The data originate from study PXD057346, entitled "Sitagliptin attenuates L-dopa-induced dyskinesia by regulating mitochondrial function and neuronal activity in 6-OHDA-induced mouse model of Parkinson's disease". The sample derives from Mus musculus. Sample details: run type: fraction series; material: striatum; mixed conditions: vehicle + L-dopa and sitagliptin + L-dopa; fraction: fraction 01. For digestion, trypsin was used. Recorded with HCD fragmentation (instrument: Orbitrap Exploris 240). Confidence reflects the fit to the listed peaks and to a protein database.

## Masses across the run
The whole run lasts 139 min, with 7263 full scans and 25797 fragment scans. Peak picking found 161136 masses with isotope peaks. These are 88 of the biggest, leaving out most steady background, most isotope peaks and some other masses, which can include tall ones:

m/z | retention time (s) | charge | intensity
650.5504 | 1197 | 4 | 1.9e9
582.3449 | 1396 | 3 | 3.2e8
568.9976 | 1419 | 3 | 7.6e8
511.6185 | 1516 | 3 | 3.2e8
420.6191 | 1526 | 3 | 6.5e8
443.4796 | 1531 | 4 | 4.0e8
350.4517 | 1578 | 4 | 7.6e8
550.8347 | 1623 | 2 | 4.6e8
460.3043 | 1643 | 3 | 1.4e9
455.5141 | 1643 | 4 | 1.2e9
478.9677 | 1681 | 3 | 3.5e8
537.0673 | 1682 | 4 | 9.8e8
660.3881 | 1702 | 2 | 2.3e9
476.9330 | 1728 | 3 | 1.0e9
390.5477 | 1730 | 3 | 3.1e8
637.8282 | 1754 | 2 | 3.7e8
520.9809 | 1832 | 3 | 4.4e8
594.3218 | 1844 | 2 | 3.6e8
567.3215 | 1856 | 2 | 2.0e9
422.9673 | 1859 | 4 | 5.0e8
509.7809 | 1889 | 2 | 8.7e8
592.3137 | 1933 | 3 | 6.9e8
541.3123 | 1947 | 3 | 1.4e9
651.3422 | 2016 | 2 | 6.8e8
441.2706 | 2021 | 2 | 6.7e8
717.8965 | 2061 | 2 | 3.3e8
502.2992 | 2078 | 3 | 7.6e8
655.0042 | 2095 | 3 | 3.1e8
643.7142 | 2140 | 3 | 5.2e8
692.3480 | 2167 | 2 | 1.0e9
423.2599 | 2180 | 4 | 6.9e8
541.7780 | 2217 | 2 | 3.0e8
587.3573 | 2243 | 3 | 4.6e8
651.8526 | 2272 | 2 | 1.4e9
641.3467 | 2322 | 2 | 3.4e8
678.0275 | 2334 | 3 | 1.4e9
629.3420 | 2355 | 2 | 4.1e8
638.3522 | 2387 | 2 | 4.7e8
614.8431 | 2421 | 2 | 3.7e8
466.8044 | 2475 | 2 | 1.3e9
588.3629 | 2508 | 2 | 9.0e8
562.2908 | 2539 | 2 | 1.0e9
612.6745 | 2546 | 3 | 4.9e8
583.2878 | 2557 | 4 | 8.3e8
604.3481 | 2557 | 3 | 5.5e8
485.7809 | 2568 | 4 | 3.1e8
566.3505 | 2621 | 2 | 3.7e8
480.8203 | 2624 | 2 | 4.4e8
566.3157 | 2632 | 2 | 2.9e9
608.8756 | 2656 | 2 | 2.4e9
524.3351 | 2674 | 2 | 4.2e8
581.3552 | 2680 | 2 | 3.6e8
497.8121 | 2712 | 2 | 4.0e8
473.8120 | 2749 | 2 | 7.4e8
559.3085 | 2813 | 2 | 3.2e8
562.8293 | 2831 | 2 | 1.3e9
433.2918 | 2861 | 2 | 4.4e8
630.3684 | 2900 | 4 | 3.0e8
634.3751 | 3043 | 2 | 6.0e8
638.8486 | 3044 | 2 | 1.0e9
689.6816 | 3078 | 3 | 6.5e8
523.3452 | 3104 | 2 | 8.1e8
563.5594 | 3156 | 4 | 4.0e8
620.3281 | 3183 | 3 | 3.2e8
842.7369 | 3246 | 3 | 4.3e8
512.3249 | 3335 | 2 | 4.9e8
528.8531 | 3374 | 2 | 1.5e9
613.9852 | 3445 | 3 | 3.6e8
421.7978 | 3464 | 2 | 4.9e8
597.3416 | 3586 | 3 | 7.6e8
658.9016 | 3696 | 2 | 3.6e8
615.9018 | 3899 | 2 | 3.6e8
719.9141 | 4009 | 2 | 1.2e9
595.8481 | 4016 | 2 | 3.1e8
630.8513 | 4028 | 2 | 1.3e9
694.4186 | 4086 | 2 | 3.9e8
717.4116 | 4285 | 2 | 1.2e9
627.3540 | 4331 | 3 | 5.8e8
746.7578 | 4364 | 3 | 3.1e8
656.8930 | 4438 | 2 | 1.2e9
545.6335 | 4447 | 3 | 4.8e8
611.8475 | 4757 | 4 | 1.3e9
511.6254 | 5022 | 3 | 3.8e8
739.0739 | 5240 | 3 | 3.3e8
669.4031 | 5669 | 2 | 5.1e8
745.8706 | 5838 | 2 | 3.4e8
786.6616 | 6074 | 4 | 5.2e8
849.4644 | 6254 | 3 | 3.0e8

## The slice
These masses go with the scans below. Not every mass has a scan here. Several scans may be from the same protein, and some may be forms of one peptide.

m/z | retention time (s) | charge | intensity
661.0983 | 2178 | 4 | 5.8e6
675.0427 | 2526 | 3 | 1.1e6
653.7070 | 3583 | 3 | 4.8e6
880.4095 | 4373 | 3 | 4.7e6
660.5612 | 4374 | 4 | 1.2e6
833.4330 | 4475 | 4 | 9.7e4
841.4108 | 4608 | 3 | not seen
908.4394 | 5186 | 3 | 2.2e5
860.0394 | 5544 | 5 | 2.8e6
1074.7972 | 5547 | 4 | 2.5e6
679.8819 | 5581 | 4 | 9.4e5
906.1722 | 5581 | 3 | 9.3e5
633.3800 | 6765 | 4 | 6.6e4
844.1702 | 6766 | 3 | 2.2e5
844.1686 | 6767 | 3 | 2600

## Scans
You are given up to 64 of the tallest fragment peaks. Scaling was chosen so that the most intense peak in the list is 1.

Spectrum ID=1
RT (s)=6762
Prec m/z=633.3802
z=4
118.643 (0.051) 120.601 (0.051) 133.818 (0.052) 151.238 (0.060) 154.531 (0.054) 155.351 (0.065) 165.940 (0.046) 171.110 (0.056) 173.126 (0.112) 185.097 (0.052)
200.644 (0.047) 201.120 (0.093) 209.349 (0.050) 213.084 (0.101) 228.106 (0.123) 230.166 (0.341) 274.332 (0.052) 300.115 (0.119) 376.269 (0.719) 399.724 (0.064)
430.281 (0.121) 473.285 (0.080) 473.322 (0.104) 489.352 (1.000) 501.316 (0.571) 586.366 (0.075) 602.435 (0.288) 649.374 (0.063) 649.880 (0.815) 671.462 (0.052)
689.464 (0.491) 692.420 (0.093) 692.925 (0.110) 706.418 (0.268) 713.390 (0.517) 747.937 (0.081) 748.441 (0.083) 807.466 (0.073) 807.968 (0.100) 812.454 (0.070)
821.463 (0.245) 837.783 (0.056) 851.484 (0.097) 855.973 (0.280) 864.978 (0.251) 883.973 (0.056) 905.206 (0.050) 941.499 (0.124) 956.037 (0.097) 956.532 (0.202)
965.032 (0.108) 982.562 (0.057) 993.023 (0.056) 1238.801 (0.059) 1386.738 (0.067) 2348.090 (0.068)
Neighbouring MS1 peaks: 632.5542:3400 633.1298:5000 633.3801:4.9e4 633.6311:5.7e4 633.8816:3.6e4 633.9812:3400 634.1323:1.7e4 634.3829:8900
Assignment: [TMT6plex]-SLAPDLDK[TMT6plex]ITESLSLLK[TMT6plex] [near certain]
Labelled peaks: 173.13 [int SL-28]; 201.12 [int SL]; 213.08 [int PD]; 230.17 [whole tag]; 376.27 [y1]; 430.28 [b2]; 473.29 [int DK[TMT6plex]]; 473.32 [a3]; 489.35 [y2]; 501.32 [b3]; 586.37 [int LDK[TMT6plex]]; 602.44 [y3]; 649.88 [b8^2]; 689.46 [y4]; 706.42 [b9^2]; 713.39 [b5]; 747.94 [b10-18^2]; 748.44 [b10-18^2 iso1]; 812.45 [b11-18^2]; 821.46 [b11^2]; 855.97 [b12-18^2]; 864.98 [b12^2]; 941.50 [b7]; 956.04 [b14-18^2]; 956.53 [b14-18^2 iso1]; 965.03 [b14^2]

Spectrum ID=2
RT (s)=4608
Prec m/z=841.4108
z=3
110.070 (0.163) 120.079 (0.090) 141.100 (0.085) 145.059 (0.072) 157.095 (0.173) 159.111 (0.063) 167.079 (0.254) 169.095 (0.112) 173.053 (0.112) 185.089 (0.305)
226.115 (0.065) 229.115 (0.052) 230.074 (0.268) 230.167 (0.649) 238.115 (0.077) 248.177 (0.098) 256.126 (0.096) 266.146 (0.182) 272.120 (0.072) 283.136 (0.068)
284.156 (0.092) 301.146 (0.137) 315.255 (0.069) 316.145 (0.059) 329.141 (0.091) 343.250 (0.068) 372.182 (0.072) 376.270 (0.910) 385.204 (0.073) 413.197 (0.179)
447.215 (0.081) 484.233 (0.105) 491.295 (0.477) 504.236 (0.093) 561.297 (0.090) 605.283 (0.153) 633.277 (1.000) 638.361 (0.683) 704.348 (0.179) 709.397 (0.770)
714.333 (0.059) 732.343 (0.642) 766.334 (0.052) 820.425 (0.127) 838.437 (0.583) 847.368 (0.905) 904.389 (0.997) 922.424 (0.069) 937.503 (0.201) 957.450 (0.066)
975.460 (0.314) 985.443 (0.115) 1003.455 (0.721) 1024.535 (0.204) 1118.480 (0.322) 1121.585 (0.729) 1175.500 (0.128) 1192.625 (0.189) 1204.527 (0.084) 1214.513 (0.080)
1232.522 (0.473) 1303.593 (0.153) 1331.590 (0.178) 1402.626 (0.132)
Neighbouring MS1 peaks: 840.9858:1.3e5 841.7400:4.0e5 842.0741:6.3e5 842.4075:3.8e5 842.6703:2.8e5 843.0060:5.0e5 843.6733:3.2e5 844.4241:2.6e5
Assignment: [TMT6plex]-GC[Carbamidomethyl]GEVN[Deamidated]GVNGGVAPSVEAFDK[TMT6plex] [near certain]
Labelled peaks: 120.08 [Imm-F]; 141.10 [int AP-28]; 145.06 [int N[Deamidated]G-28]; 157.10 [int GV]; 167.08 [int PS-18]; 169.10 [int AP]; 173.05 [int N[Deamidated]G]; 185.09 [int PS]; 229.12 [int EV]; 230.17 [whole tag]; 238.12 [int APS-18]; 256.13 [int APS]; 266.15 [int PSV-18]; 272.12 [int VN[Deamidated]G]; 284.16 [int PSV]; 316.15 [int SVE]; 376.27 [y1]; 413.20 [int PSVE]; 447.22 [b2]; 484.23 [int PSVEA]; 491.30 [y2]; 504.24 [b3]; 561.30 [y8^2]; 605.28 [a4]; 633.28 [b4]; 638.36 [y3]; 704.35 [a5]; 709.40 [y4]; 714.33 [b5-18]; 732.34 [b5]; 820.43 [y5-18]; 838.44 [y5]; 847.37 [b6]; 904.39 [b7]; 937.50 [y6]; 975.46 [a8]; 985.44 [b8-18]; 1003.46 [b8]; 1024.54 [y7]; 1121.59 [y8]; 1192.63 [y9]; 1214.51 [b11-17]

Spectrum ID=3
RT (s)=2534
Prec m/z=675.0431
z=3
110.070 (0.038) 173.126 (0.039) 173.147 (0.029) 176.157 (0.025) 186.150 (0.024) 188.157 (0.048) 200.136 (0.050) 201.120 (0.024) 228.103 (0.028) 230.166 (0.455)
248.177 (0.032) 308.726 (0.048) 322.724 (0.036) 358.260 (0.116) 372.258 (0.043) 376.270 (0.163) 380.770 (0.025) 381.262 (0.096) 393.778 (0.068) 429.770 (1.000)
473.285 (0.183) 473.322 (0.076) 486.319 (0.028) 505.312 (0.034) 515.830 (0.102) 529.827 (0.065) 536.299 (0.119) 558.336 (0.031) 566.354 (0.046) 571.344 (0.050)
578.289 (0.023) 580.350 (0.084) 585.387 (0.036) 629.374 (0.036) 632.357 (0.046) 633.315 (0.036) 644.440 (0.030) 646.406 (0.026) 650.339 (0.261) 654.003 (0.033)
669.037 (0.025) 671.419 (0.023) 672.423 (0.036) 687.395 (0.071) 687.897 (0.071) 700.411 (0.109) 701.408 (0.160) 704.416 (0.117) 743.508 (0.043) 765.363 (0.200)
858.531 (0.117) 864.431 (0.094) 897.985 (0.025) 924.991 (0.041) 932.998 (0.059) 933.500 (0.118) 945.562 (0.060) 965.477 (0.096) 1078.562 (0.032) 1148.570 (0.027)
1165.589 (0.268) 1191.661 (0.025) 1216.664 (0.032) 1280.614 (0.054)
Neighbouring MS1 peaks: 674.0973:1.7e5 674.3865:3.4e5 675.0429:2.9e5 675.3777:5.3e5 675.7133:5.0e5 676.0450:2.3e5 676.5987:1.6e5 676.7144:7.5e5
Assignment: [TMT6plex]-GK[TMT6plex]VN[Deamidated]SITVDNC[Carbamidomethyl]K[TMT6plex] [near certain]
Labelled peaks: 173.13 [int SI-28]; 201.12 [int SI]; 230.17 [whole tag]; 322.72 [b2^2]; 358.26 [y1-18]; 372.26 [b3^2]; 376.27 [y1]; 429.77 [b4^2]; 473.29 [b5^2]; 529.83 [b6^2]; 536.30 [y2]; 571.34 [b7-18^2]; 580.35 [b7^2]; 633.32 [y3-17]; 644.44 [b2]; 650.34 [y3]; 669.04 [p-18^3]; 687.40 [b9^2]; 687.90 [b9^2 iso1]; 743.51 [b3]; 765.36 [y4]; 858.53 [b4]; 864.43 [y5]; 945.56 [b5]; 965.48 [y6]; 1078.56 [y7]; 1148.57 [y8-17]; 1165.59 [y8]; 1280.61 [y9]

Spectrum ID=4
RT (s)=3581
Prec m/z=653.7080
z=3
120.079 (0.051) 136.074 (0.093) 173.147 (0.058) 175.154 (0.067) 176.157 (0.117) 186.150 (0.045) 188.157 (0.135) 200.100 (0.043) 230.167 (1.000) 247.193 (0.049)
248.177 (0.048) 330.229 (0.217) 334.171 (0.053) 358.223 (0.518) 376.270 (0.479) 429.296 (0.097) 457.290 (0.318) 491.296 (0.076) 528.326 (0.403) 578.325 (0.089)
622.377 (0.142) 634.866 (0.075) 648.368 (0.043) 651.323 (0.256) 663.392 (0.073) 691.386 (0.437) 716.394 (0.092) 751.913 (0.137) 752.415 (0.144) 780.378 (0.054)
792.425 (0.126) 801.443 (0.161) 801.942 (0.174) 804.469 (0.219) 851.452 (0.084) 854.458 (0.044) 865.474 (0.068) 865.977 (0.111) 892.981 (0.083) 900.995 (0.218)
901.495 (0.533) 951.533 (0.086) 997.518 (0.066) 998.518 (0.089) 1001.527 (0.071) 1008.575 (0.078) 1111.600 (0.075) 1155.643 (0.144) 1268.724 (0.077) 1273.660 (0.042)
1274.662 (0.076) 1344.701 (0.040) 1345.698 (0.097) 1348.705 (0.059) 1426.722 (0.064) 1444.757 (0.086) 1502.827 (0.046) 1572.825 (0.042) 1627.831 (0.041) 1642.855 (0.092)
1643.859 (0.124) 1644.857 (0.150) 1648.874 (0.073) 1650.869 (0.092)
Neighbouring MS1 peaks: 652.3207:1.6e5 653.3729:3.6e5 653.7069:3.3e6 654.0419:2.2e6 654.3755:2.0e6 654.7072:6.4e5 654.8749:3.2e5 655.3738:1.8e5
Assignment: [TMT6plex]-QVAYIFK[TMT6plex]C[Carbamidomethyl]DK[TMT6plex] [near certain]
Labelled peaks: 120.08 [Imm-F]; 136.07 [Imm-Y]; 230.17 [whole tag]; 330.23 [a1]; 334.17 [int VAY]; 358.22 [b1]; 376.27 [y1]; 429.30 [a2]; 457.29 [b2]; 491.30 [y2]; 528.33 [b3]; 578.33 [y5^2]; 634.87 [y6^2]; 651.32 [y3]; 663.39 [a4]; 691.39 [b4]; 716.39 [y7^2]; 751.91 [y8^2]; 752.42 [y8^2 iso1]; 780.38 [int FK[TMT6plex]C[Carbamidomethyl]D]; 792.43 [b9^2]; 801.44 [y9^2]; 801.94 [y9^2 iso1]; 804.47 [b5]; 951.53 [b6]; 1008.58 [y4]; 1155.64 [y5]; 1268.72 [y6]; 1502.83 [y8]

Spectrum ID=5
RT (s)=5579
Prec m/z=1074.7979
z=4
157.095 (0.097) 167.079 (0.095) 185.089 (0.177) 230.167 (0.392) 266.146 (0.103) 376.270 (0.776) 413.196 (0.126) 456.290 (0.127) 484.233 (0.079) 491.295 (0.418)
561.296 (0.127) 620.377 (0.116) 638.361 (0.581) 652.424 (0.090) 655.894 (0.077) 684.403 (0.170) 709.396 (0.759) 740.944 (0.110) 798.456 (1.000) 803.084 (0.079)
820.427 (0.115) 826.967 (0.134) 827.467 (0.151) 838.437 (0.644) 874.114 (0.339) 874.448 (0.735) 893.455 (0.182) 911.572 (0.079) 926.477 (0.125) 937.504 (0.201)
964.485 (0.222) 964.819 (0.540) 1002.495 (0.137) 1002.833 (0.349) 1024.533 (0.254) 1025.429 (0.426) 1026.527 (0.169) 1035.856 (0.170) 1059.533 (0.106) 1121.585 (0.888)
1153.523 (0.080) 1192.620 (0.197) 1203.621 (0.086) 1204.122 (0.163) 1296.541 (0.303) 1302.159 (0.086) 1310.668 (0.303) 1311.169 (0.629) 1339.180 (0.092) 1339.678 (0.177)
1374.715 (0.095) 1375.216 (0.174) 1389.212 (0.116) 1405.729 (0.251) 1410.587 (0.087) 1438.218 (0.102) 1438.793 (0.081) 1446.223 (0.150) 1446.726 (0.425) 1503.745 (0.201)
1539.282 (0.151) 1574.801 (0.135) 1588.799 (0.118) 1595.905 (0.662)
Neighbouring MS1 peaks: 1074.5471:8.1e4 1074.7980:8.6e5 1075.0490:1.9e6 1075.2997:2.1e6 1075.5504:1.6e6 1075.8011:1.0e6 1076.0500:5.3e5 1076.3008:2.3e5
Relative to scan 2, this peptide measures about 1773.95 Da heavier. The peaks in common include scan 2's y3, y4, y5, y6, y7, y8, y8^2 and y9.
Assignment: [TMT6plex]-AVIRLEQLSAGLDGPPRGC[Carbamidomethyl]GEVN[Deamidated]GVN[Deamidated]GGVAPSVEAFDK[TMT6plex] [likely]; else [TMT6plex]-AVIRLEQLSAGLDGPPR[Deamidated]GC[Carbamidomethyl]GEVNGVN[Deamidated]GGVAPSVEAFDK[TMT6plex] [long shot]; else [TMT6plex]-AVIRLEQLSAGLDGPPR[Deamidated]GC[Carbamidomethyl]GEVN[Deamidated]GVNGGVAPSVEAFDK[TMT6plex] [long shot]
Labelled peaks (best match): 157.10 [int GV]; 167.08 [int PS-18]; 185.09 [int PS]; 230.17 [whole tag]; 376.27 [y1]; 413.20 [int PSVE]; 456.29 [b6^2]; 484.23 [int PSVEA]; 491.30 [y2]; 561.30 [y8^2]; 620.38 [b9^2]; 638.36 [y3]; 652.42 [b4-17]; 655.89 [b10^2]; 684.40 [b11^2]; 709.40 [y4]; 740.94 [b12^2]; 798.46 [b13^2]; 820.43 [y5-18]; 826.97 [b14^2]; 827.47 [b14^2 iso1]; 838.44 [y5]; 874.11 [b23^3]; 874.45 [b23^3 iso1]; 911.57 [b6]; 937.50 [y6]; 964.49 [b26^3]; 964.82 [b26^3 iso1]; 1002.50 [b28^3]; 1002.83 [b28^3 iso1]; 1024.53 [y7]; 1121.59 [y8]; 1192.62 [y9]; 1203.62 [b21^2]; 1204.12 [b21^2 iso1]; 1302.16 [b23-17^2]; 1310.67 [b23^2]; 1311.17 [b23^2 iso1]; 1339.18 [b24^2]; 1339.68 [b24^2 iso1]; 1405.73 [y12]; 1446.22 [b26^2]; 1446.73 [b26^2 iso1]; 1595.91 [b13]

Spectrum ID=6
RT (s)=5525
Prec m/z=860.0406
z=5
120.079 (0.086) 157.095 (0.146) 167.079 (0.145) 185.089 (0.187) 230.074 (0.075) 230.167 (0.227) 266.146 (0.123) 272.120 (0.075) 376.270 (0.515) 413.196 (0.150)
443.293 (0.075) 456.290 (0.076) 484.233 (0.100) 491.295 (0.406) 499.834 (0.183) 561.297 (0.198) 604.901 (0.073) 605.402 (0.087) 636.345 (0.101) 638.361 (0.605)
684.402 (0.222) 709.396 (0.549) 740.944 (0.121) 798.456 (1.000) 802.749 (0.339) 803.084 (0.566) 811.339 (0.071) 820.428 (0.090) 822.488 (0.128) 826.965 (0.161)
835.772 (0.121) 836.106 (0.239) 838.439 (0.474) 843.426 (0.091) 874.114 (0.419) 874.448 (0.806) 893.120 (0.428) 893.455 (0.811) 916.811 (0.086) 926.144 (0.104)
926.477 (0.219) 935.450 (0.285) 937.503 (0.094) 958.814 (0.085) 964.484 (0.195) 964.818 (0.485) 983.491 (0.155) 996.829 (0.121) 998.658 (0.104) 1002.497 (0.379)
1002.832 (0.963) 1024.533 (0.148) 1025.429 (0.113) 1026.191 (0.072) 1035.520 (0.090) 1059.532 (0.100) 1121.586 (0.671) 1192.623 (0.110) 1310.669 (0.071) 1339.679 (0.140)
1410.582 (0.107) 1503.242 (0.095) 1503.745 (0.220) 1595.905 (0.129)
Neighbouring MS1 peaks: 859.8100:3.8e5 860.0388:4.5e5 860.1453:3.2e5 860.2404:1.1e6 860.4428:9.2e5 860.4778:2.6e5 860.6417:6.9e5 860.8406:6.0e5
Compared with scan 2, the neutral mass is about 1773.96 Da heavier. Recurring here: scan 2's y3, y4, y5, y6, y7, y8, y8^2 and y9.
Assignment: [TMT6plex]-AVIRLEQLSAGLDGPPRGC[Carbamidomethyl]GEVN[Deamidated]GVN[Deamidated]GGVAPSVEAFDK[TMT6plex] [toss-up]; else [TMT6plex]-AVIRLEQLSAGLDGPPR[Deamidated]GC[Carbamidomethyl]GEVN[Deamidated]GVNGGVAPSVEAFDK[TMT6plex] [long shot]; else [TMT6plex]-AVIRLEQLSAGLDGPPR[Deamidated]GC[Carbamidomethyl]GEVNGVN[Deamidated]GGVAPSVEAFDK[TMT6plex] [long shot]
Labelled peaks (best match): 120.08 [Imm-F]; 157.10 [int GV]; 167.08 [int PS-18]; 185.09 [int PS]; 230.07 [int N[Deamidated]GG]; 230.17 [whole tag]; 272.12 [int VN[Deamidated]G]; 376.27 [y1]; 413.20 [int PSVE]; 456.29 [b6^2]; 484.23 [int PSVEA]; 491.30 [y2]; 561.30 [y8^2]; 638.36 [y3]; 684.40 [b11^2]; 709.40 [y4]; 740.94 [b12^2]; 798.46 [b13^2]; 802.75 [b21^3]; 803.08 [b21^3 iso1]; 820.43 [y5-18]; 826.97 [b14^2]; 835.77 [b22^3]; 836.11 [b22^3 iso1]; 838.44 [y5]; 874.11 [b23^3]; 874.45 [b23^3 iso1]; 893.12 [b24^3]; 893.46 [b24^3 iso1]; 926.14 [b25^3]; 926.48 [b25^3 iso1]; 937.50 [y6]; 964.48 [b26^3]; 964.82 [b26^3 iso1]; 983.49 [b27^3]; 1002.50 [b28^3]; 1002.83 [b28^3 iso1]; 1024.53 [y7]; 1035.52 [b29^3]; 1121.59 [y8]; 1192.62 [y9]; 1310.67 [b23^2]; 1503.24 [b28^2]; 1503.75 [b28^2 iso1]; 1595.91 [b13]

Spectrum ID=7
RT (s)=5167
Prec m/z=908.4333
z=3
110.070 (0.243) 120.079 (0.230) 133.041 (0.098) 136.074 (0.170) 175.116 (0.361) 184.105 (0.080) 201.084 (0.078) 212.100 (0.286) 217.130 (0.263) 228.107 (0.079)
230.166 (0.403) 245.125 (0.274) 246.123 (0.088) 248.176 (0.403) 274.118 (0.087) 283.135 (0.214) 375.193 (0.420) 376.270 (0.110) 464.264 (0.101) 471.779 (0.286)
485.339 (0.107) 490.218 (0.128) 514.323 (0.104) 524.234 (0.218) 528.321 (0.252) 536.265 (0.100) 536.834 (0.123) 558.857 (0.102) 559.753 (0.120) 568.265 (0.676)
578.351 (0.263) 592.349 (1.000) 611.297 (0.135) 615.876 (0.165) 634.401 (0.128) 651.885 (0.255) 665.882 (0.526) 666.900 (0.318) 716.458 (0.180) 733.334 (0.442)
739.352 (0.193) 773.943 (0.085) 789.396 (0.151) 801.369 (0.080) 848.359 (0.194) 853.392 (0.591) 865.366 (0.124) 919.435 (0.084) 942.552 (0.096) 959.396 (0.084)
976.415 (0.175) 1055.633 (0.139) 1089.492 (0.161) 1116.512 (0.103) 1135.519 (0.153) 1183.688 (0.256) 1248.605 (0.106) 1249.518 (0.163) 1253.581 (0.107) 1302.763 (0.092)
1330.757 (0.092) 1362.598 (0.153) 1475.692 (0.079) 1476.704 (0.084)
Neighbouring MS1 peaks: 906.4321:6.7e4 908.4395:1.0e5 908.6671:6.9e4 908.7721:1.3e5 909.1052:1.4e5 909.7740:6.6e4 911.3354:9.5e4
Assignment: [TMT6plex]-AYM[Oxidation]QNPNAIILC[Carbamidomethyl]IQDGSVDAER [near certain]
Labelled peaks: 133.04 [Imm-C(cam)]; 136.07 [Imm-Y]; 175.12 [y1]; 230.17 [whole tag]; 283.14 [int PNA]; 375.19 [y3]; 464.26 [b2]; 490.22 [y4]; 611.30 [b3]; 733.33 [y7]; 739.35 [b4]; 789.40 [b5-64]; 848.36 [y8]; 853.39 [b5]; 959.40 [y9-17]; 976.42 [y9]; 1089.49 [y10]; 1135.52 [b8]; 1248.61 [b9]; 1249.52 [y11]; 1362.60 [y12]; 1475.69 [y13]; 1476.70 [y13 iso1]

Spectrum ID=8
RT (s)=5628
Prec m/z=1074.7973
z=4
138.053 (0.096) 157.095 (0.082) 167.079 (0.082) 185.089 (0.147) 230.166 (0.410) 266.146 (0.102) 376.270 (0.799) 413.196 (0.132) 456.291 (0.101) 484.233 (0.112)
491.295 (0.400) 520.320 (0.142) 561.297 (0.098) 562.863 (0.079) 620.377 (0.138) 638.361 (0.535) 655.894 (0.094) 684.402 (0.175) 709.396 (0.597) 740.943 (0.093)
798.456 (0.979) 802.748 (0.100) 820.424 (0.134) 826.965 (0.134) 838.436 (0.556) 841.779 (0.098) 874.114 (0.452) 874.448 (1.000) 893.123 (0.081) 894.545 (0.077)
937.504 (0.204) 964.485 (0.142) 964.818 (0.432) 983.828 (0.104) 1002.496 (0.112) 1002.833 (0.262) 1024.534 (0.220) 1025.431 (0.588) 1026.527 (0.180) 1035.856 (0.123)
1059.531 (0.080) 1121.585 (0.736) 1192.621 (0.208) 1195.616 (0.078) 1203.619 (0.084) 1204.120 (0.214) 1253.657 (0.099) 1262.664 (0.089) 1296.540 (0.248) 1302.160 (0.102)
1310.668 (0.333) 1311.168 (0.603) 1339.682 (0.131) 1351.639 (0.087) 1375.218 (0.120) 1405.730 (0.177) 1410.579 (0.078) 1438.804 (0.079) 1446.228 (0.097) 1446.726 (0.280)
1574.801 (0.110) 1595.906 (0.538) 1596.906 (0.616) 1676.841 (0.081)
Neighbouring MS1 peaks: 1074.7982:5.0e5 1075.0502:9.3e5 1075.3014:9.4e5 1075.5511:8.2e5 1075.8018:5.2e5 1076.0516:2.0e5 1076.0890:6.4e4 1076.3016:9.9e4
Assignment: [TMT6plex]-AVIRLEQLSAGLDGPPR[Deamidated]GC[Carbamidomethyl]GEVN[Deamidated]GVNGGVAPSVEAFDK[TMT6plex] [long shot]; else [TMT6plex]-AVIRLEQLSAGLDGPPRGC[Carbamidomethyl]GEVN[Deamidated]GVN[Deamidated]GGVAPSVEAFDK[TMT6plex] [long shot]; else [TMT6plex]-AVIRLEQLSAGLDGPPR[Deamidated]GC[Carbamidomethyl]GEVNGVN[Deamidated]GGVAPSVEAFDK[TMT6plex] [long shot]
Labelled peaks (best match): 157.10 [int GV]; 167.08 [int PS-18]; 185.09 [int PS]; 230.17 [whole tag]; 376.27 [y1]; 413.20 [int PSVE]; 456.29 [b6^2]; 484.23 [int PSVEA]; 491.30 [y2]; 520.32 [b7^2]; 561.30 [y8^2]; 620.38 [b9^2]; 638.36 [y3]; 655.89 [b10^2]; 684.40 [b11^2]; 709.40 [y4]; 740.94 [b12^2]; 798.46 [b13^2]; 820.42 [y5-18]; 826.97 [b14^2]; 838.44 [y5]; 874.45 [b23^3]; 894.55 [b6-17]; 937.50 [y6]; 964.49 [b26^3]; 964.82 [b26^3 iso1]; 1002.50 [b28^3]; 1002.83 [b28^3 iso1]; 1024.53 [y7]; 1121.59 [y8]; 1192.62 [y9]; 1204.12 [b21^2]; 1253.66 [b22^2]; 1302.16 [b23-18^2]; 1311.17 [b23^2]; 1339.68 [b24^2]; 1405.73 [y12]; 1446.23 [b26^2]; 1446.73 [b26^2 iso1]; 1595.91 [b13]; 1596.91 [b13 iso1]

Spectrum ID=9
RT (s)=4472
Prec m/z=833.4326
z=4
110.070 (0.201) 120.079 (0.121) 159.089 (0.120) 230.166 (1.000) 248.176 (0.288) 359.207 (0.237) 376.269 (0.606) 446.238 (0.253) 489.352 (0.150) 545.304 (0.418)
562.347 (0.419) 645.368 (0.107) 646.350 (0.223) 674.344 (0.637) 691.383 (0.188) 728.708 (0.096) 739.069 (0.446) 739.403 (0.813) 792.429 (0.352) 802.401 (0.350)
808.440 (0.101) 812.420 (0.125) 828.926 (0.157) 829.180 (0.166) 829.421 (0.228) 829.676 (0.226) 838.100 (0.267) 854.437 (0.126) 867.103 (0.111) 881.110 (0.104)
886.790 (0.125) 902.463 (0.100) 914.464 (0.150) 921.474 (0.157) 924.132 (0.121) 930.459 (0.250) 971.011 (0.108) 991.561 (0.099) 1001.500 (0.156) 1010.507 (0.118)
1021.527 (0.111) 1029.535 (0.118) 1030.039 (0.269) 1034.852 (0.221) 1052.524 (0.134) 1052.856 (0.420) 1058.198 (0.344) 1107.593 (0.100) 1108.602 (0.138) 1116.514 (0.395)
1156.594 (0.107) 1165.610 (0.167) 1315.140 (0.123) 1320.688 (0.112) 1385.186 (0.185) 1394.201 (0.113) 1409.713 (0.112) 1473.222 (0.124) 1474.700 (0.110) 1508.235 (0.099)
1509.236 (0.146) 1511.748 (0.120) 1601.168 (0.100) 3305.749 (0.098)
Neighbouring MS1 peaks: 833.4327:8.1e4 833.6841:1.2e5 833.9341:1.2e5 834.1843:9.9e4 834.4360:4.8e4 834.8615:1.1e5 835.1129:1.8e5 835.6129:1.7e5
Assignment: [TMT6plex]-ESVEQQADSFK[TMT6plex]ATRFNLETEWK[TMT6plex] [near certain]
Labelled peaks: 120.08 [Imm-F]; 159.09 [Imm-W]; 230.17 [whole tag]; 359.21 [b1]; 376.27 [y1]; 446.24 [b2]; 545.30 [b3]; 562.35 [y2]; 646.35 [a4]; 674.34 [b4]; 691.38 [y3]; 739.07 [y14^3]; 739.40 [y14^3 iso1]; 792.43 [y4]; 802.40 [b5]; 812.42 [y11^2]; 828.93 [p-18^4]; 829.18 [p-17^4]; 854.44 [b11^2]; 902.46 [a6]; 921.47 [y5]; 930.46 [b6]; 1001.50 [b7]; 1116.51 [b8]; 1165.61 [y15^2]; 1385.19 [b20^2]

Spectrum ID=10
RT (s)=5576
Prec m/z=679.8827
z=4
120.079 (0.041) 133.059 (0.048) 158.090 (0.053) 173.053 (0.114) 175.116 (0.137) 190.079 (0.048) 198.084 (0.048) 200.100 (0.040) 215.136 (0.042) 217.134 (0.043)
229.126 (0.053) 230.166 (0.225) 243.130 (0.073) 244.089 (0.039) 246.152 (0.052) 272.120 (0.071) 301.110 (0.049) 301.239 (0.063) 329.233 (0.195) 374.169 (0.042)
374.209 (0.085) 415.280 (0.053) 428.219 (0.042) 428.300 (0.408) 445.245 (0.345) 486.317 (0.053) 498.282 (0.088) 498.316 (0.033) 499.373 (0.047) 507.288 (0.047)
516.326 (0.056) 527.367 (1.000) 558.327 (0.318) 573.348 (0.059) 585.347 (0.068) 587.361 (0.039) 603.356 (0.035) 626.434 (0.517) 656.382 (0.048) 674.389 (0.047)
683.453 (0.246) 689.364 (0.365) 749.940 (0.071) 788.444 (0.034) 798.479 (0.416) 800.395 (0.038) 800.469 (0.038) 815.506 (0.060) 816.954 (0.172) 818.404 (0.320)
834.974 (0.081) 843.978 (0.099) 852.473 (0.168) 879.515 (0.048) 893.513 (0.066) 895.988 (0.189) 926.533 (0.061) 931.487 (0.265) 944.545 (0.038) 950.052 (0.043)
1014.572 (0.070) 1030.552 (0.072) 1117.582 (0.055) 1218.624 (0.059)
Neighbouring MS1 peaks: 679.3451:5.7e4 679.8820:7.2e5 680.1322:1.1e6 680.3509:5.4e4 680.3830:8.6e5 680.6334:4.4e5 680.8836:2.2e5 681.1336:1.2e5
Assignment: [TMT6plex]-VVVVGDQSAGK[TMT6plex]TSVLEMIAQAR [near certain]
Labelled peaks: 158.09 [y1-17]; 173.05 [int GD]; 175.12 [y1]; 200.10 [int AQ]; 215.14 [int LE-28]; 229.13 [y2-17]; 230.17 [whole tag]; 243.13 [int LE]; 244.09 [int DQ]; 246.15 [y2]; 272.12 [int VGD]; 301.11 [int GDQ]; 301.24 [a1]; 329.23 [b1]; 374.17 [int LEM]; 374.21 [y3]; 415.28 [int GK[TMT6plex]]; 428.22 [y4-17]; 428.30 [b2]; 445.25 [y4]; 486.32 [int AGK[TMT6plex]]; 498.32 [int GK[TMT6plex]T-18]; 499.37 [a3]; 516.33 [int GK[TMT6plex]T]; 527.37 [b3]; 558.33 [y5]; 573.35 [int SAGK[TMT6plex]]; 587.36 [int AGK[TMT6plex]T]; 603.36 [int GK[TMT6plex]TS]; 626.43 [b4]; 683.45 [b5]; 689.36 [y6]; 749.94 [b11^2]; 788.44 [y12^2]; 798.48 [b6]; 800.40 [y7-18]; 800.47 [b12^2]; 816.95 [y13^2]; 818.40 [y7]; 834.97 [b13-18^2]; 843.98 [b13^2]; 852.47 [y14^2]; 893.51 [b14^2]; 895.99 [y15^2]; 926.53 [b7]; 931.49 [y8]; 950.05 [b15^2]; 1014.57 [b16^2]; 1030.55 [y9]; 1117.58 [y10]; 1218.62 [y11]

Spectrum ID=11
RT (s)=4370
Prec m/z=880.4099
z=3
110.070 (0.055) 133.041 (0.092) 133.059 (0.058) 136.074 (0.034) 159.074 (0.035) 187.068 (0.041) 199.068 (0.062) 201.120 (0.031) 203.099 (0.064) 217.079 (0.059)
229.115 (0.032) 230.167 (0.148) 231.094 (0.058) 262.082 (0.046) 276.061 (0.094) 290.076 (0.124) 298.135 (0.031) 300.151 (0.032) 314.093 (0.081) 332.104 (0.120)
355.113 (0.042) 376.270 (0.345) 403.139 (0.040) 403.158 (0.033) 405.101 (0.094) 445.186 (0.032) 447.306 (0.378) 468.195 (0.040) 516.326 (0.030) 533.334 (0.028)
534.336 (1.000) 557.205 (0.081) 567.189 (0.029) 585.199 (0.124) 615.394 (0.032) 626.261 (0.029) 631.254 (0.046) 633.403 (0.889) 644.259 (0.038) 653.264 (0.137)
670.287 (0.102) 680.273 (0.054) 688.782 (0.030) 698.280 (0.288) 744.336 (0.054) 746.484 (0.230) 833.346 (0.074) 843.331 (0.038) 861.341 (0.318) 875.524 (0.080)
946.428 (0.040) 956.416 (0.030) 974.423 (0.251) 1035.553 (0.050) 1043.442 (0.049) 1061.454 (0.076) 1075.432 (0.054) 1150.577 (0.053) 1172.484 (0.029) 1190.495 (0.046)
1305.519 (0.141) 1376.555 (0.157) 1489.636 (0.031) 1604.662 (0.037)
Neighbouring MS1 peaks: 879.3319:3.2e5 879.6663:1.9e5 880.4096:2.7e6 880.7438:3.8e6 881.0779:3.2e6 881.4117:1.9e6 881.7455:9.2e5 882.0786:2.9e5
Assignment: TEGC[Carbamidomethyl]HLYLSEDALDC[Carbamidomethyl]EIVSAK[TMT6plex] [near certain]
Labelled peaks: 110.07 [Imm-H]; 133.04 [Imm-C(cam)]; 136.07 [Imm-Y]; 159.07 [int SA]; 187.07 [int EG]; 199.07 [int SE-18]; 201.12 [int LS]; 203.10 [a2]; 217.08 [int SE]; 229.12 [int LD]; 230.17 [whole tag]; 231.09 [b2]; 262.08 [int C[Carbamidomethyl]E-28]; 276.06 [int DC[Carbamidomethyl]]; 290.08 [int C[Carbamidomethyl]E]; 300.15 [int DAL]; 314.09 [int SED-18]; 332.10 [int SED]; 355.11 [int GC[Carbamidomethyl]H]; 376.27 [y1]; 403.14 [int SEDA]; 403.16 [int C[Carbamidomethyl]EI]; 405.10 [int DC[Carbamidomethyl]E]; 445.19 [int LSED]; 447.31 [y2]; 468.20 [int GC[Carbamidomethyl]HL]; 516.33 [y3-18]; 534.34 [y3]; 557.21 [a5]; 567.19 [b5-18]; 585.20 [b5]; 615.39 [y4-18]; 633.40 [y4]; 644.26 [b11-18^2]; 653.26 [b11^2]; 670.29 [a6]; 680.27 [b6-18]; 688.78 [b12^2]; 698.28 [b6]; 746.48 [y5]; 833.35 [a7]; 843.33 [b7-18]; 861.34 [b7]; 875.52 [y6]; 946.43 [a8]; 956.42 [b8-18]; 974.42 [b8]; 1035.55 [y7]; 1043.44 [b9-18]; 1061.45 [b9]; 1150.58 [y8]; 1172.48 [b10-18]; 1190.50 [b10]; 1305.52 [b11]; 1376.56 [b12]; 1489.64 [b13]; 1604.66 [b14]

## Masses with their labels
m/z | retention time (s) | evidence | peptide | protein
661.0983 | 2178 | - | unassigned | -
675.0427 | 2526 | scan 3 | [TMT6plex]-GK[TMT6plex]VN[Deamidated]SITVDNC[Carbamidomethyl]K[TMT6plex] | Cap2
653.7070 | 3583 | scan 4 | [TMT6plex]-QVAYIFK[TMT6plex]C[Carbamidomethyl]DK[TMT6plex] | Cap2
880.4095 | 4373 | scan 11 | TEGC[Carbamidomethyl]HLYLSEDALDC[Carbamidomethyl]EIVSAK[TMT6plex] | Cap2
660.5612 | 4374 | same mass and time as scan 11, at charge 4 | TEGC[Carbamidomethyl]HLYLSEDALDC[Carbamidomethyl]EIVSAK[TMT6plex] | Cap2
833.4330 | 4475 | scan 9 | [TMT6plex]-ESVEQQADSFK[TMT6plex]ATRFNLETEWK[TMT6plex] | Opa1
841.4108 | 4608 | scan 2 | [TMT6plex]-GC[Carbamidomethyl]GEVN[Deamidated]GVNGGVAPSVEAFDK[TMT6plex] | Cap2
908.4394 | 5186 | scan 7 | [TMT6plex]-AYM[Oxidation]QNPNAIILC[Carbamidomethyl]IQDGSVDAER | Opa1
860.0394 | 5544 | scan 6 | [TMT6plex]-AVIRLEQLSAGLDGPPRGC[Carbamidomethyl]GEVN[Deamidated]GVN[Deamidated]GGVAPSVEAFDK[TMT6plex] (site uncertain) | Cap2
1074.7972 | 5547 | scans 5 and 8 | [TMT6plex]-AVIRLEQLSAGLDGPPRGC[Carbamidomethyl]GEVN[Deamidated]GVN[Deamidated]GGVAPSVEAFDK[TMT6plex] (site uncertain) | Cap2
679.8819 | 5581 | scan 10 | [TMT6plex]-VVVVGDQSAGK[TMT6plex]TSVLEMIAQAR | Opa1
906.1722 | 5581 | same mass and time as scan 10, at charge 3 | [TMT6plex]-VVVVGDQSAGK[TMT6plex]TSVLEMIAQAR | Opa1
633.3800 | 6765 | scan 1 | [TMT6plex]-SLAPDLDK[TMT6plex]ITESLSLLK[TMT6plex] | Opa1
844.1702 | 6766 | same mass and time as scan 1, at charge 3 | [TMT6plex]-SLAPDLDK[TMT6plex]ITESLSLLK[TMT6plex] | Opa1
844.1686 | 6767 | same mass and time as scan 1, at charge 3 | [TMT6plex]-SLAPDLDK[TMT6plex]ITESLSLLK[TMT6plex] | Opa1

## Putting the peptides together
- Scans 1, 7, 9 and 10: 4 peptides of Dynamin-like GTPase OPA1, mitochondrial (Opa1, P58281). These scans cover residues 164-180, 291-312, 424-445 and 558-579 of its 960 residues.
- Scans 2, 3, 4, 5, 6, 8 and 11: 5 peptides of Adenylyl cyclase-associated protein 2 (Cap2, Q9CYT6). These scans cover residues 14-51, 351-360, 367-378 and 415-435 of its 476 residues.